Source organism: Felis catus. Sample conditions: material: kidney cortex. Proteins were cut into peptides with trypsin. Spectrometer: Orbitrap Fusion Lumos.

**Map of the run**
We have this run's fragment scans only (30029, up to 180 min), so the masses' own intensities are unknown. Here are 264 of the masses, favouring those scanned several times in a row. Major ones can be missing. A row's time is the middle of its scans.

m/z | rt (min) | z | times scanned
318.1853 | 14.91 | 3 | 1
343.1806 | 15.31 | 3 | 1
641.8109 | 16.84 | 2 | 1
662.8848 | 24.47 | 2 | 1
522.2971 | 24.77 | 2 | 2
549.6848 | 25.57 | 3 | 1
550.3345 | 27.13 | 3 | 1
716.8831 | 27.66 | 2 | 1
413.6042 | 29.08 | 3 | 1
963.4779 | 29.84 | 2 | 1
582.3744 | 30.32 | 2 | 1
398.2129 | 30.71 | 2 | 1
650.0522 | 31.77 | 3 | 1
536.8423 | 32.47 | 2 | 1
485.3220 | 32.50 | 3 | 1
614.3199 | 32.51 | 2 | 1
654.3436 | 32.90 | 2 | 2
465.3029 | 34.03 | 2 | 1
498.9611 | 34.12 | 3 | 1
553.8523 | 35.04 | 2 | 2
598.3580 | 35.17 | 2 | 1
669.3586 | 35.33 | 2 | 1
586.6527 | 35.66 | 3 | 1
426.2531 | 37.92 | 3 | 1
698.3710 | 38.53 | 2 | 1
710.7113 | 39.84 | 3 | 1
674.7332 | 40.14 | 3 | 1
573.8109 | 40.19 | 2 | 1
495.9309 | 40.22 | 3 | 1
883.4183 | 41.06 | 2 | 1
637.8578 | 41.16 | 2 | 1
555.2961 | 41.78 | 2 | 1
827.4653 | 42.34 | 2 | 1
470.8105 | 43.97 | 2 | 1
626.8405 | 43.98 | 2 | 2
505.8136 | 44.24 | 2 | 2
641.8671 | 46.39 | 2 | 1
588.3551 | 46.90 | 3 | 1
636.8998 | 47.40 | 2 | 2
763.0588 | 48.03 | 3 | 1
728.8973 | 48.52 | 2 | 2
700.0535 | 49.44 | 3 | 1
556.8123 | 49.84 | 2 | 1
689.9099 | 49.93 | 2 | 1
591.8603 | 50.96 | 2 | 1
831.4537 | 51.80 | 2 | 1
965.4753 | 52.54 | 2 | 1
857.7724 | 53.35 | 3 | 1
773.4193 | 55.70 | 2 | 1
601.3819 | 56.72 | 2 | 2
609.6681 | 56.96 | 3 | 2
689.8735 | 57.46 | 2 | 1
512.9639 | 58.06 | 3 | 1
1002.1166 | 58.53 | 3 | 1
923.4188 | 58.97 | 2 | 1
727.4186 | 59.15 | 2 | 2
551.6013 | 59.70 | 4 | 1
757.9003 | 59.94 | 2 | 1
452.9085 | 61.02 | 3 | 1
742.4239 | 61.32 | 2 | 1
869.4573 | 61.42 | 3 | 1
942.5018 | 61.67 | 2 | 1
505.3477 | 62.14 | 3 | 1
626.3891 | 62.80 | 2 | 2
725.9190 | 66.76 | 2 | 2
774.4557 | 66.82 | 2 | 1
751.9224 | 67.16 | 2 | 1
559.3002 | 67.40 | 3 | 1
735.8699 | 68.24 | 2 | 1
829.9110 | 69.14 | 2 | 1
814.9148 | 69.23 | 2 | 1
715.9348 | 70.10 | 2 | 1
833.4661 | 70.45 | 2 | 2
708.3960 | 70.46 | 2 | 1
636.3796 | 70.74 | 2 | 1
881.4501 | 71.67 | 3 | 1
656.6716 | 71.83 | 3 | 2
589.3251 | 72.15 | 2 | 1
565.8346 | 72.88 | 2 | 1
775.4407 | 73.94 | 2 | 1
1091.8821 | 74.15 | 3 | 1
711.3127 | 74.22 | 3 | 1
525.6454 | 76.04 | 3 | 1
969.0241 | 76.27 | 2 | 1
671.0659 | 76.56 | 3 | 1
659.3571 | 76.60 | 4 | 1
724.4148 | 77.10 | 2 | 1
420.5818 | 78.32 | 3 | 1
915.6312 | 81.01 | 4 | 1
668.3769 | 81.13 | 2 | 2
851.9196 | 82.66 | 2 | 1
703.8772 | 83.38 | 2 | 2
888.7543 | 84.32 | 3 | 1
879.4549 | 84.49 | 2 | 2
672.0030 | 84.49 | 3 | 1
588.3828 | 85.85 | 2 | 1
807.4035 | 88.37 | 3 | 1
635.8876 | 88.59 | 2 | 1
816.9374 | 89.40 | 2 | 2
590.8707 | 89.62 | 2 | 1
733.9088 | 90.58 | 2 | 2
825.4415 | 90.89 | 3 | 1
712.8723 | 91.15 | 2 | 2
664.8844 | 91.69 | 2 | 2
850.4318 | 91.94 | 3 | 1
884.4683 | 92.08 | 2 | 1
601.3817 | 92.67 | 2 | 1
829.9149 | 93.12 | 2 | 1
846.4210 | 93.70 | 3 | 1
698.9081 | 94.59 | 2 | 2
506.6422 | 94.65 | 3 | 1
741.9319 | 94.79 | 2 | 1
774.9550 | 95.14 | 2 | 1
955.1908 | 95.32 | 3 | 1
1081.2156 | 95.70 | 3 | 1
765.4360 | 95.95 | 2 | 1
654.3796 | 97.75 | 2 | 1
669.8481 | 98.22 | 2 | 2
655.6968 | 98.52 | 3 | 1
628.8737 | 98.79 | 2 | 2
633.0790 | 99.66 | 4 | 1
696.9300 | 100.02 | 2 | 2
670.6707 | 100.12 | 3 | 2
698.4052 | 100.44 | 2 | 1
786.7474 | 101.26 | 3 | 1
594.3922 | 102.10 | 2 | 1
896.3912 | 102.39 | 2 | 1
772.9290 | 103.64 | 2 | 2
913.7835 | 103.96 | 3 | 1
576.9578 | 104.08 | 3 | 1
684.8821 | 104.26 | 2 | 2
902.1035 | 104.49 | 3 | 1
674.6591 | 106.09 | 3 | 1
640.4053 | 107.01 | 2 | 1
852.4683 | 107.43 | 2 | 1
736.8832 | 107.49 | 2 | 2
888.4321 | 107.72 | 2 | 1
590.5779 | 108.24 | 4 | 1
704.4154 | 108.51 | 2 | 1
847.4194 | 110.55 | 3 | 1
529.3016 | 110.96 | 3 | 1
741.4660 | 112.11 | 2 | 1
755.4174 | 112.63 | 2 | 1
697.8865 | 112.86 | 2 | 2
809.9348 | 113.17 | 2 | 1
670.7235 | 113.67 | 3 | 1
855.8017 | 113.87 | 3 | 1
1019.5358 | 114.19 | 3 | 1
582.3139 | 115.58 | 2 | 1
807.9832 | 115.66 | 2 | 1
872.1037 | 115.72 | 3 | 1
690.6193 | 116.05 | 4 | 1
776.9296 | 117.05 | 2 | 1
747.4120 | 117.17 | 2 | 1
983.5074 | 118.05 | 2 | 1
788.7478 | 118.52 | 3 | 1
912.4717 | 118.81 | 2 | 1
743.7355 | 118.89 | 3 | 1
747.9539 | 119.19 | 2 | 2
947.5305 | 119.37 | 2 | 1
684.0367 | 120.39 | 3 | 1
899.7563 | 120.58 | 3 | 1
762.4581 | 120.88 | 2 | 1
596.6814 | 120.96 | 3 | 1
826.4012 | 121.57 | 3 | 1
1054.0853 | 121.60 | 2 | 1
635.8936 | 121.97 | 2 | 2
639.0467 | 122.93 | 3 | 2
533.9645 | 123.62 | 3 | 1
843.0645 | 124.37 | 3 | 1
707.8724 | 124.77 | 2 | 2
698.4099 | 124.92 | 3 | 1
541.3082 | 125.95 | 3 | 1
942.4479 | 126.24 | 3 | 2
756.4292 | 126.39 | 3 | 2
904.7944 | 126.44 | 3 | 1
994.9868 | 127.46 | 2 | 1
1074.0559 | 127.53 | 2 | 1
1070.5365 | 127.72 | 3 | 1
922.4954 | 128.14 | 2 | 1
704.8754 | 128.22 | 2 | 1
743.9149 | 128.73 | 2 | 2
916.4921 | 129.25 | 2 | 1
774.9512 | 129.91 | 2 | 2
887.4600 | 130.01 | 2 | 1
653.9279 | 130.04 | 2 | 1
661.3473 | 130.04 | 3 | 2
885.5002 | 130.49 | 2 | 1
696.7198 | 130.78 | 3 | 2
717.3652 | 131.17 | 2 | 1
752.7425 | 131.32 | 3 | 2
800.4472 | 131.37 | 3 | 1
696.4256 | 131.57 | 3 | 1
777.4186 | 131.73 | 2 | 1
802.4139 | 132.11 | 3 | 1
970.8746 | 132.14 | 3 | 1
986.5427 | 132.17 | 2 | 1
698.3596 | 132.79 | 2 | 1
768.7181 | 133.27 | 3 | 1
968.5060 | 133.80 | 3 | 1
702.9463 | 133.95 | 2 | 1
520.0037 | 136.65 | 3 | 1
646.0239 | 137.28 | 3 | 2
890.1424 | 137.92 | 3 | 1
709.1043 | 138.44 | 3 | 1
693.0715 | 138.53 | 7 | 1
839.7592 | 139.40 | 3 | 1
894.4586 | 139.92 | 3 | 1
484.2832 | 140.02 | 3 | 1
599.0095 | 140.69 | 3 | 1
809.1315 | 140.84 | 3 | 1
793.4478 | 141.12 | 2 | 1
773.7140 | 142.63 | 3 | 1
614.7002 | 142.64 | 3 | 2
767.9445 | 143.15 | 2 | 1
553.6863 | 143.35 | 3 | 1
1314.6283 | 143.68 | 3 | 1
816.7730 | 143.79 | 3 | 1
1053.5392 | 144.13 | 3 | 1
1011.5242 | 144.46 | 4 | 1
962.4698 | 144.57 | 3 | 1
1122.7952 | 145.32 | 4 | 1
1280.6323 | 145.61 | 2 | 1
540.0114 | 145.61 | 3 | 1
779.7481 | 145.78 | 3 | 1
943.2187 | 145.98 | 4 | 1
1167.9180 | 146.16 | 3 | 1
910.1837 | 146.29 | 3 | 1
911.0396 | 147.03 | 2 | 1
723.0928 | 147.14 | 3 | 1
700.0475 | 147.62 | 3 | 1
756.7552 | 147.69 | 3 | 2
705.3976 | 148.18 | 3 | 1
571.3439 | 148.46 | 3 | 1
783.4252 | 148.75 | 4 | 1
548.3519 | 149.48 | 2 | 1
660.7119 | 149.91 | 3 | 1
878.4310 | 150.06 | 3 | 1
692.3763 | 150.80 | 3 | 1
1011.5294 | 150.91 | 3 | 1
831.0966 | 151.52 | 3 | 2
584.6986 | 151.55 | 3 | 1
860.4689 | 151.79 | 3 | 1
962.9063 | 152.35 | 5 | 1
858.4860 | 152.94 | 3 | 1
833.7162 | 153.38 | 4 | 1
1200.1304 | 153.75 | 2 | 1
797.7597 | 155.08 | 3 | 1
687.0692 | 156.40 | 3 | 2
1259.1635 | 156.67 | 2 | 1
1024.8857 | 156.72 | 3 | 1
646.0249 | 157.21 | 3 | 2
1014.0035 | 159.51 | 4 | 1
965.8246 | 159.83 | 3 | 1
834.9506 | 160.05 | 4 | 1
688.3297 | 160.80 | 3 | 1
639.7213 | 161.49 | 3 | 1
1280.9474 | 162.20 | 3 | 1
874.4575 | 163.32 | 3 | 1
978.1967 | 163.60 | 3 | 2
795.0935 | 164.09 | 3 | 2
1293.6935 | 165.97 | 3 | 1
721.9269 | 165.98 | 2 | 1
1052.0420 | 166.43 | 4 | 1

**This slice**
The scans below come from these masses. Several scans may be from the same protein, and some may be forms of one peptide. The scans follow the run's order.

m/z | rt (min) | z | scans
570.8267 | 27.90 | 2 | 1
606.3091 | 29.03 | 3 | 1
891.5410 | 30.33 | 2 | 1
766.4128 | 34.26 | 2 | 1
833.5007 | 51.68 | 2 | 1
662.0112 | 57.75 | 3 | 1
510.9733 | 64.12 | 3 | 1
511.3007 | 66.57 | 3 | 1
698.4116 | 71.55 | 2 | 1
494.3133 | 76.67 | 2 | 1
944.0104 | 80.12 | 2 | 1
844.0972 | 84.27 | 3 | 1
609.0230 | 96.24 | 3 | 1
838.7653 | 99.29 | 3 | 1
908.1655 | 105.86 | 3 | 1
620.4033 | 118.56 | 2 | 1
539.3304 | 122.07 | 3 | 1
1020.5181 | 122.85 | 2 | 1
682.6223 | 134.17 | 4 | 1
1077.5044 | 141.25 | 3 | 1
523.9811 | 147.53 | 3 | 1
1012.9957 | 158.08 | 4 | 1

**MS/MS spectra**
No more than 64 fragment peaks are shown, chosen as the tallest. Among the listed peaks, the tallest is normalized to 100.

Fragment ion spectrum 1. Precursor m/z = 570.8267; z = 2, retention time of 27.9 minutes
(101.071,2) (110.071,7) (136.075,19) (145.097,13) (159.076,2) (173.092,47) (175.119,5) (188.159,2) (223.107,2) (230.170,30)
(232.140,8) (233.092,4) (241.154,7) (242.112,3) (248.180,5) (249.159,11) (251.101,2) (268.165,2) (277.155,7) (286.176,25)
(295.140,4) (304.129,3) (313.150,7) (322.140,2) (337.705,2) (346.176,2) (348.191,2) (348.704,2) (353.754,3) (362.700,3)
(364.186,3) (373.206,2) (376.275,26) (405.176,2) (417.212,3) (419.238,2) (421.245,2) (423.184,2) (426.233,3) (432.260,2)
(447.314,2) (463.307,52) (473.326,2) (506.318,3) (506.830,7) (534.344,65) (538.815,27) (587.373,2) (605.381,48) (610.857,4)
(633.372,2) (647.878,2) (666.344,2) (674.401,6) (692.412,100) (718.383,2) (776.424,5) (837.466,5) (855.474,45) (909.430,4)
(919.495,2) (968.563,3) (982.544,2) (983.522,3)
Best match: no confident match

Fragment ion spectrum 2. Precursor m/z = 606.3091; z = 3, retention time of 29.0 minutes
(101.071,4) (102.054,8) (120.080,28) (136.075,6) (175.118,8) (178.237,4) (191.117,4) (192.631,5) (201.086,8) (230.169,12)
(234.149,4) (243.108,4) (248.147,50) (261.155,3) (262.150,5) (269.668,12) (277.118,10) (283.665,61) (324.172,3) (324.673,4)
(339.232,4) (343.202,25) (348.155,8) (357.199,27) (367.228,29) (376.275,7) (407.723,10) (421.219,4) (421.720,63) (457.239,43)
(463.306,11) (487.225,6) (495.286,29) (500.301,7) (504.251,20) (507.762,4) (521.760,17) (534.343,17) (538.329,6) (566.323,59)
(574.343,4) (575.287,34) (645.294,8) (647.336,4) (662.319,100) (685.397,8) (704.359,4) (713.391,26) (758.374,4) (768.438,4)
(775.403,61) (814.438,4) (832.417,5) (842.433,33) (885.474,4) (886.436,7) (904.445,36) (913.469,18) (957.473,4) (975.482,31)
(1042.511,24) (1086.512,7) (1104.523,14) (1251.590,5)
Best match: [+229.1629]-HQAFEAELSANQSR
Estimated confidence: almost certain, 99%
From: Spectrin alpha, non-erythrocytic 1 (SPTAN1, A0ABI8AFX9)
Labelled peaks:
662.32	y6
421.72	b5^2
775.40	y7
283.67	b3^2
566.32	b3
248.15	b2^2
457.24	b6^2
904.45	y8
575.29	y5
842.43	b5
975.48	y9
367.23	b1
495.29	b2
120.08	F immonium
357.20	b4^2
713.39	b4
1042.51	b7
504.25	y4
913.47	b6
521.76	b7^2
1104.52	y10
230.17	whole tag
277.12	int. FE
201.09	int. EA
102.05	E immonium
685.40	a4
348.16	int. AFE
645.29	y6-NH3
175.12	y1
886.44	y8-H2O
1086.51	y10-H2O
487.23	y4-NH3
538.33	a3
1251.59	y11
262.15	y2
101.07	Q immonium
814.44	a5
243.11	int. NQ
885.47	a6
339.23	a1
758.37	y7-NH3
957.47	y9-H2O

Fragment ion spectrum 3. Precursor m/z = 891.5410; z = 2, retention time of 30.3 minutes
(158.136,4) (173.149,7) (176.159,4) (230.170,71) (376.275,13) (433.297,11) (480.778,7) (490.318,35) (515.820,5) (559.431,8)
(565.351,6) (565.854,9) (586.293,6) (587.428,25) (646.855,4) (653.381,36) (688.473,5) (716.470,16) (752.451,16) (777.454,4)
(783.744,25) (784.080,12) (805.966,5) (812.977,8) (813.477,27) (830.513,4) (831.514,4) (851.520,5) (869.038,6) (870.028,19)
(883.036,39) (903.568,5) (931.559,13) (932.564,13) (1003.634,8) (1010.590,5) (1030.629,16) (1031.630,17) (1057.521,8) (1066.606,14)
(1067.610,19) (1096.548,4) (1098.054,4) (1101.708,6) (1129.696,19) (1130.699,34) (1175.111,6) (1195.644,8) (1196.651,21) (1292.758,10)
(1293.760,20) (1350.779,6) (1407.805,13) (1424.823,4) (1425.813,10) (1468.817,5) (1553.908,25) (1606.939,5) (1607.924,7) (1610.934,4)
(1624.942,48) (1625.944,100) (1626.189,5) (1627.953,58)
Best match: [+229.1629]-K[+229.1629]EGGTVVYGGK[+229.1629]
Estimated confidence: almost certain, 99%
From: aldehyde dehydrogenase (NAD(+)) (ALDH7A1, A0ABI7ZXA3)
Labelled peaks:
230.17	whole tag
653.38	y4
490.32	y3
587.43	b1
1129.70	b7
1031.63	b6 M+1
716.47	b2
1030.63	b6
752.45	y5
1066.61	y9
376.28	y1
932.56	b5 M+1
931.56	b5
433.30	y2
1292.76	b8
565.85	b7^2 M+1
1195.64	y10
559.43	a1
565.35	b7^2
1101.71	a7
688.47	a2
851.52	y6
903.57	a5
515.82	b6^2
830.51	b4

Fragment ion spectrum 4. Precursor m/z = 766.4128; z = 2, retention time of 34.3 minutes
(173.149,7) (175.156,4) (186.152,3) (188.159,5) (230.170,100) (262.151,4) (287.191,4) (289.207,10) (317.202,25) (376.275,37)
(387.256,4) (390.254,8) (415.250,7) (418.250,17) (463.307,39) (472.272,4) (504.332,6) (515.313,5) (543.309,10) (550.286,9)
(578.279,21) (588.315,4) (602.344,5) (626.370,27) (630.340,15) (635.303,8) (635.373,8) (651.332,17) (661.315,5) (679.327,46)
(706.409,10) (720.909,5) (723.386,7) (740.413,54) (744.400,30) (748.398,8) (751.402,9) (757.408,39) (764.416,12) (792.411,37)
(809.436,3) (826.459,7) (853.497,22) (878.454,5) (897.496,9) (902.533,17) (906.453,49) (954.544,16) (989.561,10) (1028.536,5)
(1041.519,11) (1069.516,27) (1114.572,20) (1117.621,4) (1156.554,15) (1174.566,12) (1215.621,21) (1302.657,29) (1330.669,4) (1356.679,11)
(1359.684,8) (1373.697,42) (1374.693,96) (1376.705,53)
Best match: [+229.1629]-STC[+57.0215]TINYSK[+229.1629]
Estimated confidence: almost certain, 99%
From: aldehyde dehydrogenase (NAD(+)) (ALDH7A1, A0ABI7ZXA3)
Labelled peaks:
230.17	whole tag
740.41	y4
906.45	b6
679.33	b4
463.31	y2
757.41	parent-H2O^2
376.28	y1
792.41	b5
626.37	y3
1069.52	b7
317.20	b1
853.50	y5
1215.62	y8
578.28	b3
1114.57	y7
651.33	a4
418.25	b2
954.54	y6
1156.55	b8
764.42	a5
1041.52	a7
289.21	a1
550.29	a3
390.25	a2
723.39	y4-NH3
661.32	b4-H2O
878.45	a6

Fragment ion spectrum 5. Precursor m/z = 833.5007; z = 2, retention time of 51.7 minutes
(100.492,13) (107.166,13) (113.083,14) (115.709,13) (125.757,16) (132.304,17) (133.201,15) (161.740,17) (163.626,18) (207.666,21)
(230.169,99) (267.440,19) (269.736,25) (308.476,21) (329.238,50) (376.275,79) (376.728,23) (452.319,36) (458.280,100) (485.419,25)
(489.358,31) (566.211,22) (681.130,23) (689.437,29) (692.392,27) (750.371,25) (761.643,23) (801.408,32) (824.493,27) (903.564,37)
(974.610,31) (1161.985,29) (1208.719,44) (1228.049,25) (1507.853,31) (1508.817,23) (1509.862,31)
Best match: [+229.1629]-VEPHATIAEIK[+229.1629]
Estimated confidence: almost certain, 99%
From: very-long-chain enoyl-CoA reductase (TECR, A0ABI8AS00)
Labelled peaks:
458.28	b2
230.17	whole tag
376.28	y1
329.24	b1
1208.72	y9
903.56	y6
489.36	y2
974.61	y7
689.44	y4
692.39	b4
824.49	parent-H2O^2

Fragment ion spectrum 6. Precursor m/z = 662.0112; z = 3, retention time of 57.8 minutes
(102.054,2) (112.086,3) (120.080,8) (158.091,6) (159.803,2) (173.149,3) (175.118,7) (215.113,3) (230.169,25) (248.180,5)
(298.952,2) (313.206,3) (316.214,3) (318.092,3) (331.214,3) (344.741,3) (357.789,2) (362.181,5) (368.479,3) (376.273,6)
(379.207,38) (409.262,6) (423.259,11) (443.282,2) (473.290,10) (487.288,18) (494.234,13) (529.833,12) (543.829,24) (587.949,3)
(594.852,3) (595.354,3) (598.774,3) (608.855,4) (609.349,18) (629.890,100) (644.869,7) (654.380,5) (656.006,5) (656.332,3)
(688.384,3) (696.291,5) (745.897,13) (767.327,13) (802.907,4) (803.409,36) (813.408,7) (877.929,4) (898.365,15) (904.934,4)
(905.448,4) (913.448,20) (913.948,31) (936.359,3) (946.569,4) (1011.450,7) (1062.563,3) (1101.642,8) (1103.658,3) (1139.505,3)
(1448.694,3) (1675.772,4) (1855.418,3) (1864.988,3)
Best match: [+229.1629]-EK[+229.1629]EQLMASDDFGR
Estimated confidence: almost certain, 99%
From: Spectrin alpha, non-erythrocytic 1 (SPTAN1, A0ABI8AFX9)
Labelled peaks:
379.21	y3
803.41	b10^2
230.17	whole tag
543.83	b5^2
487.29	b4^2
609.35	b6^2
898.37	y8
494.23	y4
745.90	b9^2
767.33	y7
423.26	b3^2
120.08	F immonium
813.41	y12^2
644.87	b7^2
175.12	y1
1011.45	y9
158.09	y1-NH3
696.29	y6
362.18	y3-NH3
656.01	parent-H2O^3
905.45	b12^2
112.09	R-NH3 immonium
1139.51	y10
656.33	parent-NH3^3
331.21	a1
688.38	b8^2
318.09	int. SDD
215.11	y2-NH3
102.05	E immonium

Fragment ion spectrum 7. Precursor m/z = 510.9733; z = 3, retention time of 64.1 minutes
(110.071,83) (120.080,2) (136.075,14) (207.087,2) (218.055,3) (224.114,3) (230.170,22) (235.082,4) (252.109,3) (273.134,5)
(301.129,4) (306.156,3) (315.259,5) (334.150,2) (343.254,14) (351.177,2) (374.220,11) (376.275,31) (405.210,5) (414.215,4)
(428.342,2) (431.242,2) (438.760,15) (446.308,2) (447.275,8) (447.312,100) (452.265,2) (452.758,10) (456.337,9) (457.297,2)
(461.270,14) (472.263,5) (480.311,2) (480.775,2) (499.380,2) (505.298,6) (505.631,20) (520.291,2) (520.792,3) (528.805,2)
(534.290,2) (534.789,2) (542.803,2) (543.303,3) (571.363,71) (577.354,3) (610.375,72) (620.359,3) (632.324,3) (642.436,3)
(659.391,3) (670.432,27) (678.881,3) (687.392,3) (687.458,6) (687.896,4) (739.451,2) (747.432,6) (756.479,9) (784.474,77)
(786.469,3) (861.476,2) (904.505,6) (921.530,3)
Best match: [+229.1629]-LIDVNHYAK[+229.1629]
Estimated confidence: almost certain, 99%
From: Spectrin alpha, non-erythrocytic 1 (SPTAN1, A0ABI8AFX9)
Labelled peaks:
447.31	y2
110.07	H immonium
784.47	b5
610.38	y3
571.36	b3
376.28	y1
670.43	b4
230.17	whole tag
343.25	b1
461.27	b6^2
136.08	Y immonium
374.22	y4^2
452.76	b6-NH3^2
756.48	a5
456.34	b2
747.43	y4
505.30	parent-NH3^3
904.51	b6-NH3
472.26	y6-NH3^2
273.13	int. HY-CO
315.26	a1
301.13	int. HY
642.44	a4
921.53	b6
252.11	int. NH
543.30	b7^2 M+1
224.11	int. NH-CO
452.27	b6-H2O^2
431.24	y5^2
351.18	int. VNH
542.80	b7^2
480.78	y6^2
861.48	y5
428.34	a2
534.29	b7-NH3^2

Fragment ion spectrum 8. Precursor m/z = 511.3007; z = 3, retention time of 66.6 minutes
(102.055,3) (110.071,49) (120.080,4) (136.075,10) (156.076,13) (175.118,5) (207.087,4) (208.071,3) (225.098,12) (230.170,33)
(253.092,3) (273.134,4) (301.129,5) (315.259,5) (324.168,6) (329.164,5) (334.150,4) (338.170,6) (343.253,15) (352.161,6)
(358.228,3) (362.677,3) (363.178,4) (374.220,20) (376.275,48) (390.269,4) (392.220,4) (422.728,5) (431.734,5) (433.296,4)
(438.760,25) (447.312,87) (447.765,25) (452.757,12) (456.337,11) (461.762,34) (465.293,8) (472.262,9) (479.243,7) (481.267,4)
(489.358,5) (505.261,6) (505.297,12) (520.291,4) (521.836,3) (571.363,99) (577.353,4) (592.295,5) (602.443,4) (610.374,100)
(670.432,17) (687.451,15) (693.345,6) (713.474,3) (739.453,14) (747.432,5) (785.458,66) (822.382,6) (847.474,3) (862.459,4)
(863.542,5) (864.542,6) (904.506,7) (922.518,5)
Relative to scan 7, this peptide measures about 0.98 Da heavier. The peaks in common include scan 7's b2, b3, b4, y1, y2, y3, y4 and y4^2. Moved by the same mass, divided by the ion's charge: that scan's b5 to 785.46, b6 to 922.52, b6^2 to 461.76, y5 to 862.46, y5^2 to 431.73.
Best match: [+229.1629]-LIDVN[+0.9840]HYAK[+229.1629]
Estimated confidence: almost certain, 99%
From: Spectrin alpha, non-erythrocytic 1 (SPTAN1, A0ABI8AFX9)
Labelled peaks:
610.37	y3
571.36	b3
447.31	y2
785.46	b5
110.07	H immonium
376.28	y1
461.76	b6^2
230.17	whole tag
374.22	y4^2
670.43	b4
343.25	b1
452.76	b6-H2O^2
225.10	int. N[+0.9840]H-CO
505.30	parent-H2O^3
456.34	b2
136.08	Y immonium
904.51	b6-H2O
352.16	int. VN[+0.9840]H
431.73	y5^2
747.43	y4
315.26	a1
922.52	b6
301.13	int. HY
862.46	y5
273.13	int. HY-CO
481.27	y6^2
253.09	int. N[+0.9840]H

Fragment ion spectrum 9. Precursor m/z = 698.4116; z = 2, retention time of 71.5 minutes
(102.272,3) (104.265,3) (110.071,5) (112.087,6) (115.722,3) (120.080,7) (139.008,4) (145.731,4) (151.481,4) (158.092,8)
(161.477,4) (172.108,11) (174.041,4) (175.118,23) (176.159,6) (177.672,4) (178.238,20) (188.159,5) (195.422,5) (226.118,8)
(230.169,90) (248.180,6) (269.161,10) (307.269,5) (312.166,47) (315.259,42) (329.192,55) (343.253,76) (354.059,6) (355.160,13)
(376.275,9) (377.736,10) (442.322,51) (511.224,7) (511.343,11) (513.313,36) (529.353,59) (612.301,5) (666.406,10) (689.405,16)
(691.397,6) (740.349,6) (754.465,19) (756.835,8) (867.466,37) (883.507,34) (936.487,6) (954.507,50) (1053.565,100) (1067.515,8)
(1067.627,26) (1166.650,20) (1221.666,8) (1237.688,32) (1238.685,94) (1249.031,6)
Best match: [+229.1629]-IVSPQEALPGR
Estimated confidence: almost certain, 99%
From: peptide-methionine (S)-S-oxide reductase (MSRA, A0ABI7ZFZ3)
Labelled peaks:
1053.57	y10
230.17	whole tag
343.25	b1
529.35	b3
329.19	y3
442.32	b2
954.51	y9
312.17	y3-NH3
315.26	a1
867.47	y8
513.31	y5
883.51	b6
1067.63	b8
175.12	y1
754.47	b5
689.41	parent-H2O^2
355.16	int. PQE
511.34	b3-H2O
226.12	int. PQ
158.09	y1-NH3
112.09	R-NH3 immonium
936.49	y9-H2O

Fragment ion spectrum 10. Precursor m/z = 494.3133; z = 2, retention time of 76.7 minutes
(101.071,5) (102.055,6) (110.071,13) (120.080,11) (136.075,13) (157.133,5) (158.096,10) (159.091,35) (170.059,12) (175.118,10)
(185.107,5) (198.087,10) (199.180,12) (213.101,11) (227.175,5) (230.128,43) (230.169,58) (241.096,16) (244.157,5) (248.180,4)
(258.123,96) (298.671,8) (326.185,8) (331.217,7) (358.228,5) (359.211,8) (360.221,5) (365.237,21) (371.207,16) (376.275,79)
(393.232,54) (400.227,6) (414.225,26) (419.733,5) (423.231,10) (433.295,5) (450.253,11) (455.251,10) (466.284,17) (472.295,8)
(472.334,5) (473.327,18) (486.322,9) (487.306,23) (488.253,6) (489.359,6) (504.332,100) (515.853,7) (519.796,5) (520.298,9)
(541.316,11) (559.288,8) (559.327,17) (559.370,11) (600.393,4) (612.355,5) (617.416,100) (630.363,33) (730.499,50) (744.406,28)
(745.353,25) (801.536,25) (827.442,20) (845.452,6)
Best match: WALIAGK[+229.1629]
Estimated confidence: about even, 50%
Lower-ranked matches: WAILAGK[+229.1629] [about even, 50%]
The I/L forms fit the peaks equally well.
From: SH3 domain-containing protein (NEB, A0ABI7YAZ2)
Labelled peaks, assuming the first:
617.42	y4
504.33	y3
258.12	b2
376.28	y1
230.17	whole tag
730.50	y5
230.13	a2
159.09	W immonium
801.54	y6
487.31	y3-NH3
466.28	b4-H2O
371.21	b3
199.18	int. LI-CO
486.32	y3-H2O
227.18	int. LI
433.30	y2
600.39	y4-NH3

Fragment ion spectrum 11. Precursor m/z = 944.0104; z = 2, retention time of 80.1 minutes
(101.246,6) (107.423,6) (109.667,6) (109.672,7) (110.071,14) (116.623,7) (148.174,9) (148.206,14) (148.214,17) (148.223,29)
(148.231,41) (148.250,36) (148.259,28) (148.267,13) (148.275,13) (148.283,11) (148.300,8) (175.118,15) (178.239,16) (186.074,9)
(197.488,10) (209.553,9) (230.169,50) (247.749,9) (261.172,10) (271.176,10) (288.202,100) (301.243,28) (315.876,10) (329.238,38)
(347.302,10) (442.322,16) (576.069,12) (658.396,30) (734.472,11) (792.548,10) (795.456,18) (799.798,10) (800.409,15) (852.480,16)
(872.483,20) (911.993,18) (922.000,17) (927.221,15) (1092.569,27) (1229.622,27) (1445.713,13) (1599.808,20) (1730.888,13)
Best match: [+229.1629]-VLSEHGYGPITTDIR
Estimated confidence: almost certain, 99%
From: peptide-methionine (S)-S-oxide reductase (MSRA, A0ABI7ZFZ3)
Labelled peaks:
288.20	y2
230.17	whole tag
329.24	b1
658.40	b4
301.24	a1
1229.62	y11
1092.57	y10
1599.81	b13
872.48	y8
795.46	b5
442.32	b2
852.48	b6
800.41	b13^2
175.12	y1
110.07	H immonium
1445.71	y13
271.18	y2-NH3

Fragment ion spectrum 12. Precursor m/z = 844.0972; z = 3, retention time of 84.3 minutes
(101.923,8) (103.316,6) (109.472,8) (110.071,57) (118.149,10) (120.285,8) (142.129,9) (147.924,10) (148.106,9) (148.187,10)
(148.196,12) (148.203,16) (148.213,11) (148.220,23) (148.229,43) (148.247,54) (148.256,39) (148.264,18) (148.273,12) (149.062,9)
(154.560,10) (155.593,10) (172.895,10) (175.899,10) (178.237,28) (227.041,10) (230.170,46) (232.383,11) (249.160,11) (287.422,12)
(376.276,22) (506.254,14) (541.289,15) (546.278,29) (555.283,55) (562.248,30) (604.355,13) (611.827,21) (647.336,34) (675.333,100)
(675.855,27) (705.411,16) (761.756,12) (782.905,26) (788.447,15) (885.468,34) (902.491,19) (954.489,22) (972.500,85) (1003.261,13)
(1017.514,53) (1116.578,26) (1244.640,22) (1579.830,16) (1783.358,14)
Best match: [+229.1629]-DC[+57.0215]GIPLSHLQVDGGM[+15.9949]TNNK[+229.1629]
Estimated confidence: almost certain, 99%
From: glycerol kinase (GK, A0ABI7YSC8)
Labelled peaks:
675.33	b4
972.50	b7
110.07	H immonium
555.28	b8^2
1017.51	y8-CH4SO
230.17	whole tag
885.47	b6
647.34	a4
562.25	b3
546.28	b8-H2O^2
675.86	b10^2
782.91	b12^2
1116.58	y9-CH4SO
376.28	y1
1244.64	y10-CH4SO
954.49	b7-H2O
611.83	b9^2
902.49	y7-CH4SO
705.41	y4
788.45	y5-CH4SO
604.36	y3

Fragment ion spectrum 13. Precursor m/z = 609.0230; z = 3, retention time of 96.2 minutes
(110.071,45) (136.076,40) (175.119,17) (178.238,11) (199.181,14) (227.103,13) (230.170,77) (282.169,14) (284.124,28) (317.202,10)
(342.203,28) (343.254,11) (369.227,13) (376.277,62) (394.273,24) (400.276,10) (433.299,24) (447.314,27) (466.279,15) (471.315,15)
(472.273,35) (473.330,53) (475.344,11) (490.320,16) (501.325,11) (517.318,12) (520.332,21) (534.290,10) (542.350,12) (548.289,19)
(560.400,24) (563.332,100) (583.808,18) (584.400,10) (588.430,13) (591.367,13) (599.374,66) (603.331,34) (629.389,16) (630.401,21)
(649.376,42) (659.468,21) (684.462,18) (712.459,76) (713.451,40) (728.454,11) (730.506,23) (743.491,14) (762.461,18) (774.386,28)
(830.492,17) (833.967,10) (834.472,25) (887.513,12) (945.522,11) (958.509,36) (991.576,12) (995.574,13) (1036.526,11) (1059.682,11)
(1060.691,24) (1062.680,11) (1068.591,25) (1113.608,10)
Best match: [+229.1629]-AVAAGLPEGPAVPPPPR
Estimated confidence: almost certain, 99%
From: Zinc transporter ZIP11 (SLC39A11, A0ABI8AFY6)
Labelled peaks:
563.33	y5
230.17	whole tag
712.46	b6
599.37	b5
284.12	int. PEG
684.46	a6
830.49	y8
175.12	y1
471.32	b3
466.28	y4
282.17	y5^2
369.23	y3
995.57	b9
542.35	b4
887.51	y9
400.28	b2
1113.61	y11

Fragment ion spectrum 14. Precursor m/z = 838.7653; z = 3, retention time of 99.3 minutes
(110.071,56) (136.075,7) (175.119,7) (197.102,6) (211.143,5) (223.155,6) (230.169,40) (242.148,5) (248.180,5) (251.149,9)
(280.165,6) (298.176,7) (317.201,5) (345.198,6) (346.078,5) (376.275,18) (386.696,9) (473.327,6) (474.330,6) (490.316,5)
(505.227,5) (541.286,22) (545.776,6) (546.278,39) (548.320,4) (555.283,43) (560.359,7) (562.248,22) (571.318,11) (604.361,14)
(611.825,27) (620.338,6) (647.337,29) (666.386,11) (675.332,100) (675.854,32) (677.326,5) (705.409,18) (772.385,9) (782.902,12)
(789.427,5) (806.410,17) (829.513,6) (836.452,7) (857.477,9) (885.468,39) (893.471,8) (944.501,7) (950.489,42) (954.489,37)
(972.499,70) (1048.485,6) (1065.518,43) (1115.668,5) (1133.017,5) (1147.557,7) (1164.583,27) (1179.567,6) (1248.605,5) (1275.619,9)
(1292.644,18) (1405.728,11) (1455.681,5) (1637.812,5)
Compared with scan 12, this peptide measures about 16.00 Da lighter. The peaks in common include that scan's b7, b8^2, b9^2, b10^2, b12^2, y1, y3 and y4.
Best match: [+229.1629]-DC[+57.0215]GIPLSHLQVDGGMTNNK[+229.1629]
Estimated confidence: almost certain, 99%
From: glycerol kinase (GK, A0ABI7YSC8)
Labelled peaks:
675.33	b4
972.50	b7
110.07	H immonium
1065.52	y8
555.28	b8^2
950.49	y7
230.17	whole tag
885.47	b6
546.28	b8-H2O^2
954.49	b7-H2O
675.85	b10^2
647.34	a4
1164.58	y9
611.83	b9^2
562.25	b3
376.28	y1
1292.64	y10
705.41	y4
806.41	y13-H2O^2
604.36	y3
782.90	b12^2
1405.73	y11
1275.62	y10-NH3
772.39	b5
857.48	a6
251.15	int. HL
893.47	y6
944.50	a7
298.18	int. PLS
836.45	y5
1147.56	y9-NH3
280.17	int. PLS-H2O
345.20	b1
223.16	int. HL-CO
1048.49	y8-NH3
505.23	b2
317.20	a1
490.32	y2
211.14	int. IP
242.15	int. LQ
548.32	int. PLSHL

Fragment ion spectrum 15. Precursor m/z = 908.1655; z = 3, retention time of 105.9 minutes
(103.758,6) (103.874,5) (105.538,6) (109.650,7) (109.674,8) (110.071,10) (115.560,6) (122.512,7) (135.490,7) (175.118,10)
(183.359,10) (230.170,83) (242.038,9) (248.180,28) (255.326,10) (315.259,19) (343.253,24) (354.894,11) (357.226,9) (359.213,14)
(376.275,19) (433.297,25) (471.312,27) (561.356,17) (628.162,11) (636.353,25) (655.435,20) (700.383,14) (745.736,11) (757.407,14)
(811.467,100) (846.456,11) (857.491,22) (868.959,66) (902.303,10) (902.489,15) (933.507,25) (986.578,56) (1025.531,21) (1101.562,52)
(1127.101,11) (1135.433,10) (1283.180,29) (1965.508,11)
Best match: [+229.1629]-LQIASDEN[+0.9840]YK[+229.1629]DPTNLQGK[+229.1629]
Estimated confidence: almost certain, 99%
From: Spectrin alpha, non-erythrocytic 1 (SPTAN1, A0ABI8AFX9)
Labelled peaks:
811.47	y10^2
230.17	whole tag
868.96	b11^2
986.58	y7
1101.56	b8
471.31	b2
636.35	int. N[+0.9840]YK[+229.1629]
433.30	y2
933.51	y12^2
343.25	b1
857.49	b6
1025.53	y14-H2O^2
655.44	b4
376.28	y1
315.26	a1
561.36	y3
902.49	parent-NH3^3

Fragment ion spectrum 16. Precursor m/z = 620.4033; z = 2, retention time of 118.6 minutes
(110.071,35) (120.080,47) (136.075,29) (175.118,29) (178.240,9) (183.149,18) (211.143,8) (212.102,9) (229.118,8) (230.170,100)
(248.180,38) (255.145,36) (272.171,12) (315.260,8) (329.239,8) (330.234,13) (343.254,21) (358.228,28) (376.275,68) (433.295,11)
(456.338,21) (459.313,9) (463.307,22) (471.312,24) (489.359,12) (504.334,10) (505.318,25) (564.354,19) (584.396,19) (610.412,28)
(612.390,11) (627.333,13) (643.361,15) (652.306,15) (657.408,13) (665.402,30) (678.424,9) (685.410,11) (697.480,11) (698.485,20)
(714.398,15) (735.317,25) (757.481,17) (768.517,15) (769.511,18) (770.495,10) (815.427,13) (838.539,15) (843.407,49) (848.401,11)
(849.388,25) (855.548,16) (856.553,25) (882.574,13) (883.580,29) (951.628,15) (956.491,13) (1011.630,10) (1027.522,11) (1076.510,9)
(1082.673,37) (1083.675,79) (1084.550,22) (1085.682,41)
Best match: [+229.1629]-QLLLASLPR
Estimated confidence: almost certain, 99%
From: 11-beta-hydroxysteroid dehydrogenase type 2 (HSD11B2, A0ABI7W842)
Labelled peaks:
230.17	whole tag
255.15	y2-NH3
175.12	y1
358.23	b1
471.31	b2
584.40	b3
855.55	b6
768.52	b5
330.23	a1
882.57	y8
272.17	y2
697.48	b4

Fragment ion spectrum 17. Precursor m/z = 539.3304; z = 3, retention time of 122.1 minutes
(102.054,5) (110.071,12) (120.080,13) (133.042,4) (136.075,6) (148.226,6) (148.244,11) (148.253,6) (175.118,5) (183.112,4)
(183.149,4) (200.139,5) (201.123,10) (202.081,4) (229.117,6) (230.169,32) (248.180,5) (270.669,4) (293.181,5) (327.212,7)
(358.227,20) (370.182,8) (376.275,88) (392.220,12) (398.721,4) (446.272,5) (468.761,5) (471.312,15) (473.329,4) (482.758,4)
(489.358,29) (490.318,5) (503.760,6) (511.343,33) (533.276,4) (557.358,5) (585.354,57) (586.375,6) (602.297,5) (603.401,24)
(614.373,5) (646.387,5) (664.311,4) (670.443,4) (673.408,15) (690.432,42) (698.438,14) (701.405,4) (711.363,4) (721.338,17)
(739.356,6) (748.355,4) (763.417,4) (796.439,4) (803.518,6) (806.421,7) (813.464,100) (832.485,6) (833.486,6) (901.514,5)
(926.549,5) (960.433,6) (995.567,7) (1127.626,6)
Best match: [+229.1629]-QLNIDISNIK[+229.1629]
Estimated confidence: almost certain, 99%
From: glycerol kinase (GK, A0ABI7YSC8)
Labelled peaks:
813.46	b5
376.28	y1
585.35	b3
690.43	y4
230.17	whole tag
489.36	y2
603.40	y3
358.23	b1
471.31	b2
673.41	y4-NH3
698.44	b4
201.12	int. IS
995.57	b7-H2O
229.12	int. ID
586.38	y3-NH3
1127.63	b8
803.52	y5
926.55	b6
901.51	y6-NH3
557.36	a3
202.08	int. SN
796.44	b5-NH3
183.11	int. IS-H2O
670.44	a4

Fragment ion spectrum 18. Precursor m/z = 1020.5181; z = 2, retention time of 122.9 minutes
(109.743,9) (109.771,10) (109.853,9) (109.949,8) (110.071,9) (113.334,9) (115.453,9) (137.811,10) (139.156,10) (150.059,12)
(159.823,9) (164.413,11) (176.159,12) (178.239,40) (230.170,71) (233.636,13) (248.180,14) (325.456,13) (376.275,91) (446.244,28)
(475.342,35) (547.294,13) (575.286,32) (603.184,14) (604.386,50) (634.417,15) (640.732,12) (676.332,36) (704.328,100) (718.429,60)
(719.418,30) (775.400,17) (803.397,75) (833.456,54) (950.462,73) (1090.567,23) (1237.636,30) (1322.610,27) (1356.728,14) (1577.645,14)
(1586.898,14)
Best match: [+229.1629]-SEEEVFAWN[+0.9840]NEVK[+229.1629]
Estimated confidence: highly likely, 95%
From: aldehyde dehydrogenase (NAD(+)) (ALDH7A1, A0ABI7ZXA3)
Labelled peaks:
704.33	b4
376.28	y1
803.40	b5
950.46	b6
230.17	whole tag
718.43	y4
833.46	y5
604.39	y3
676.33	a4
475.34	y2
575.29	b3
1237.64	y8
446.24	b2
1322.61	b9
1090.57	y7
775.40	a5
547.29	a3

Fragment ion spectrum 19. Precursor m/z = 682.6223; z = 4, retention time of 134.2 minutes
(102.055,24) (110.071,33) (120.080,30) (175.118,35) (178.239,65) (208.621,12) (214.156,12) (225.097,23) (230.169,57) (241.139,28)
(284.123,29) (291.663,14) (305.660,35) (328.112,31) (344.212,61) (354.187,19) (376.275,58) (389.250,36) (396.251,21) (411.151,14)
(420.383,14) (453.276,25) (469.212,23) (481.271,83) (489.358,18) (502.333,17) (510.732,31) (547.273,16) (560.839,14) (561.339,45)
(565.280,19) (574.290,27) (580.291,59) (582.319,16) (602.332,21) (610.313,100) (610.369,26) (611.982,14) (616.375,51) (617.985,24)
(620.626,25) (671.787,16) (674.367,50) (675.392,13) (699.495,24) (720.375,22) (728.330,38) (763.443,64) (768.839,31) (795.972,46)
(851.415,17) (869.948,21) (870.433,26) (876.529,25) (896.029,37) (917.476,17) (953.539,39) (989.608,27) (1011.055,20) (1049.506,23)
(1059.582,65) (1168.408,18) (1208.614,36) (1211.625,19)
Best match: [+229.1629]-NHEPDDTVK[+229.1629]EDLIFNIITR
Estimated confidence: almost certain, 99%
From: Transmembrane protein 126A (TMEM126A, A0ABI7Z9V1)
Labelled peaks:
610.31	b3
481.27	b2
1059.58	y16^2
763.44	y6
344.21	b1
580.29	b11^3
230.17	whole tag
616.38	y5
674.37	y15^3
795.97	y11^2
953.54	y14^2
896.03	y13^2
389.25	y3
175.12	y1
305.66	b3^2
110.07	H immonium
510.73	b7-H2O^2
328.11	int. PDD
120.08	F immonium
241.14	b2^2
989.61	y8
453.28	a2
876.53	y7
102.06	E immonium
617.99	b12^3
469.21	b6^2
602.33	int. K[+229.1629]ED
1011.06	y15^2
354.19	b4^2
917.48	b12-H2O^2
502.33	y4
582.32	a3

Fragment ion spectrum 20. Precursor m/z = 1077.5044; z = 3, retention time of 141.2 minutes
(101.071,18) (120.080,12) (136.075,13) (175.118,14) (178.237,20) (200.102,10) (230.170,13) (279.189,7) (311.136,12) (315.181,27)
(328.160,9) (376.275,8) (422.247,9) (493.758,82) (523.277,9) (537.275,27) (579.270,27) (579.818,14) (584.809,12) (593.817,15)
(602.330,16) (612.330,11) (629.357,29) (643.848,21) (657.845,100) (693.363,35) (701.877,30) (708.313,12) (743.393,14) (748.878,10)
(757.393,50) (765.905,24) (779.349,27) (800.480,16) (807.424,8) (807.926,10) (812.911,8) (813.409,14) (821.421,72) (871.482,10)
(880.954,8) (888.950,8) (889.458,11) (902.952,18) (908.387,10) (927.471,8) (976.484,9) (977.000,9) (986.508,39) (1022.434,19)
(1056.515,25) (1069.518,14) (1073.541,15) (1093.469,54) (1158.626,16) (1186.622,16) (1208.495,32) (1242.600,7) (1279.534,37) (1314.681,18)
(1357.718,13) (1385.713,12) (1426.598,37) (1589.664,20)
Best match: [+229.1629]-RQDLEDSLQAQQYFADANEAESWMR
Estimated confidence: almost certain, 99%
From: Spectrin alpha, non-erythrocytic 1 (SPTAN1, A0ABI8AFX9)
Labelled peaks:
657.85	b9^2
493.76	b6^2
821.42	b12^2
1093.47	y9
757.39	b11^2
986.51	b6
1279.53	y11
1426.60	y12
693.36	b10^2
1208.50	y10
629.36	b3
779.35	y6
579.27	y4
537.28	b7^2
315.18	b3^2
1056.52	b7-NH3
1589.66	y13
1022.43	y8
1314.68	b9
101.07	Q immonium
902.95	b13^2
1186.62	b8
1158.63	a8
1073.54	b7
593.82	b8^2
813.41	b12-NH3^2 M+1
175.12	y1
1069.52	b16^2
136.08	Y immonium
1357.72	a10
230.17	whole tag
584.81	b8-H2O^2
120.08	F immonium
708.31	y5
311.14	int. YF
1385.71	b10
612.33	b3-NH3
200.10	int. QA
908.39	y7
871.48	b5
748.88	b11-NH3^2
328.16	int. QAQ
976.48	b14^2
812.91	b12-NH3^2

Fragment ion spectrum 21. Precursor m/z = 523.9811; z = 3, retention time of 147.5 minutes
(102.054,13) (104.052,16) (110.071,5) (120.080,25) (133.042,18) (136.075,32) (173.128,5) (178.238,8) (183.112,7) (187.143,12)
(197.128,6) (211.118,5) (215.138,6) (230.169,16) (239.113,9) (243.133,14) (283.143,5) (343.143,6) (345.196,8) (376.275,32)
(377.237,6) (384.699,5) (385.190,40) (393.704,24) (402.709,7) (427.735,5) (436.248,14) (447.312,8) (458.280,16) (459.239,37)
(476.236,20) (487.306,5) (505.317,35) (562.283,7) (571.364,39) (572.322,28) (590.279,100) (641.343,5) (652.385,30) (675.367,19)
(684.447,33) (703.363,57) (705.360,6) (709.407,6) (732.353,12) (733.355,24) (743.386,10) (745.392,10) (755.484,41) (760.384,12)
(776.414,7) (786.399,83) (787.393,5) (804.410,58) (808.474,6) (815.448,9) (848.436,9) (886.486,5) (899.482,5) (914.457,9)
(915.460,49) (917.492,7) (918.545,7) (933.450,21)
Best match: [+229.1629]-VELIAYFEK[+229.1629]
Estimated confidence: almost certain, 99%
From: Methyl-CpG-binding protein 2 (MECP2, A0ABI7VSL7)
Labelled peaks:
755.48	b5
571.36	b3
505.32	y2
684.45	b4
136.08	Y immonium
376.28	y1
652.39	y3
120.08	F immonium
458.28	b2
230.17	whole tag
102.05	E immonium
815.45	y4
918.55	b6
886.49	y5
487.31	y2-H2O

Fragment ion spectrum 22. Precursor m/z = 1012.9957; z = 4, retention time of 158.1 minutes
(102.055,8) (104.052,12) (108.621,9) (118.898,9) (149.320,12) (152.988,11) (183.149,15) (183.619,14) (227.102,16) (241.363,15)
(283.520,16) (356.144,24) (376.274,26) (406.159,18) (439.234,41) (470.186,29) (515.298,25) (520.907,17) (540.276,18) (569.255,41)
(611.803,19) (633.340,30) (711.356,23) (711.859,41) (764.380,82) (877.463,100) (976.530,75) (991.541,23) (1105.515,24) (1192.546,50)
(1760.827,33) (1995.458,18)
Best match: not identified
Seems to contain ions of: [+229.1629]-ASSTGMIVMDGVEVPEENVLPDVSGLSGPFGC[+57.0215]LNNAR (4+), giving b5 633.34, b6 764.38, b7 877.46, b8 976.53, y10 1105.52, y11 1192.55, y17 1760.83

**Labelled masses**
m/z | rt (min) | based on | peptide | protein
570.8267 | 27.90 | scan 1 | no label | -
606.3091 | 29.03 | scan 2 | [+229.1629]-HQAFEAELSANQSR | SPTAN1
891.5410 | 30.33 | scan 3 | [+229.1629]-K[+229.1629]EGGTVVYGGK[+229.1629] | ALDH7A1
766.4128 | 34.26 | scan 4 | [+229.1629]-STC[+57.0215]TINYSK[+229.1629] | ALDH7A1
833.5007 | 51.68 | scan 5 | [+229.1629]-VEPHATIAEIK[+229.1629] | TECR
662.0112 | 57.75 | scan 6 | [+229.1629]-EK[+229.1629]EQLMASDDFGR | SPTAN1
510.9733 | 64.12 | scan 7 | [+229.1629]-LIDVNHYAK[+229.1629] | SPTAN1
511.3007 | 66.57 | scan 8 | [+229.1629]-LIDVN[+0.9840]HYAK[+229.1629] | SPTAN1
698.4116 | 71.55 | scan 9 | [+229.1629]-IVSPQEALPGR | MSRA
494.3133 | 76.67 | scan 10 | WALIAGK[+229.1629] (I or L uncertain) | NEB
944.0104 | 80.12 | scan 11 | [+229.1629]-VLSEHGYGPITTDIR | MSRA
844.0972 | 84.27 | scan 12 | [+229.1629]-DC[+57.0215]GIPLSHLQVDGGM[+15.9949]TNNK[+229.1629] | glycerol kinase (A0ABI7YSC8)
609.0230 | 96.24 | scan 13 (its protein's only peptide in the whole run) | [+229.1629]-AVAAGLPEGPAVPPPPR | SLC39A11 (rests on one peptide)
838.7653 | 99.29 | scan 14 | [+229.1629]-DC[+57.0215]GIPLSHLQVDGGMTNNK[+229.1629] | glycerol kinase (A0ABI7YSC8)
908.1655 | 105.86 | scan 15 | [+229.1629]-LQIASDEN[+0.9840]YK[+229.1629]DPTNLQGK[+229.1629] | SPTAN1
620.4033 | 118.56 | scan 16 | [+229.1629]-QLLLASLPR | HSD11B2
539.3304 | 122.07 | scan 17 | [+229.1629]-QLNIDISNIK[+229.1629] | glycerol kinase (A0ABI7YSC8)
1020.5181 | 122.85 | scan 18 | [+229.1629]-SEEEVFAWN[+0.9840]NEVK[+229.1629] | ALDH7A1
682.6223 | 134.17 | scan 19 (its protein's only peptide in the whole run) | [+229.1629]-NHEPDDTVK[+229.1629]EDLIFNIITR | TMEM126A (rests on one peptide)
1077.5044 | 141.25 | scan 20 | [+229.1629]-RQDLEDSLQAQQYFADANEAESWMR | SPTAN1
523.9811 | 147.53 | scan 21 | [+229.1629]-VELIAYFEK[+229.1629] | MECP2
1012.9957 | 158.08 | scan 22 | no label | -

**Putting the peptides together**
- Scans 2, 6, 7, 8, 15 and 20: 5 peptides of Spectrin alpha, non-erythrocytic 1 (SPTAN1, A0ABI8AFX9). These scans cover residues 64-81, 273-285, 614-627, 638-646 and 883-907 of its 2472 residues.
- Scans 3, 4 and 18: 3 peptides of aldehyde dehydrogenase (NAD(+)) (ALDH7A1, A0ABI7ZXA3). These scans cover residues 465-475, 515-527 and 595-603 of its 614 residues.
- Scans 9 and 11: 2 peptides of peptide-methionine (S)-S-oxide reductase (MSRA, A0ABI7ZFZ3). These scans cover residues 28-38 and 193-207 of its 246 residues.
- Scans 12, 14 and 17: 2 peptides of glycerol kinase (GK, A0ABI7YSC8). These scans cover residues 77-86 and 474-492 of its 613 residues.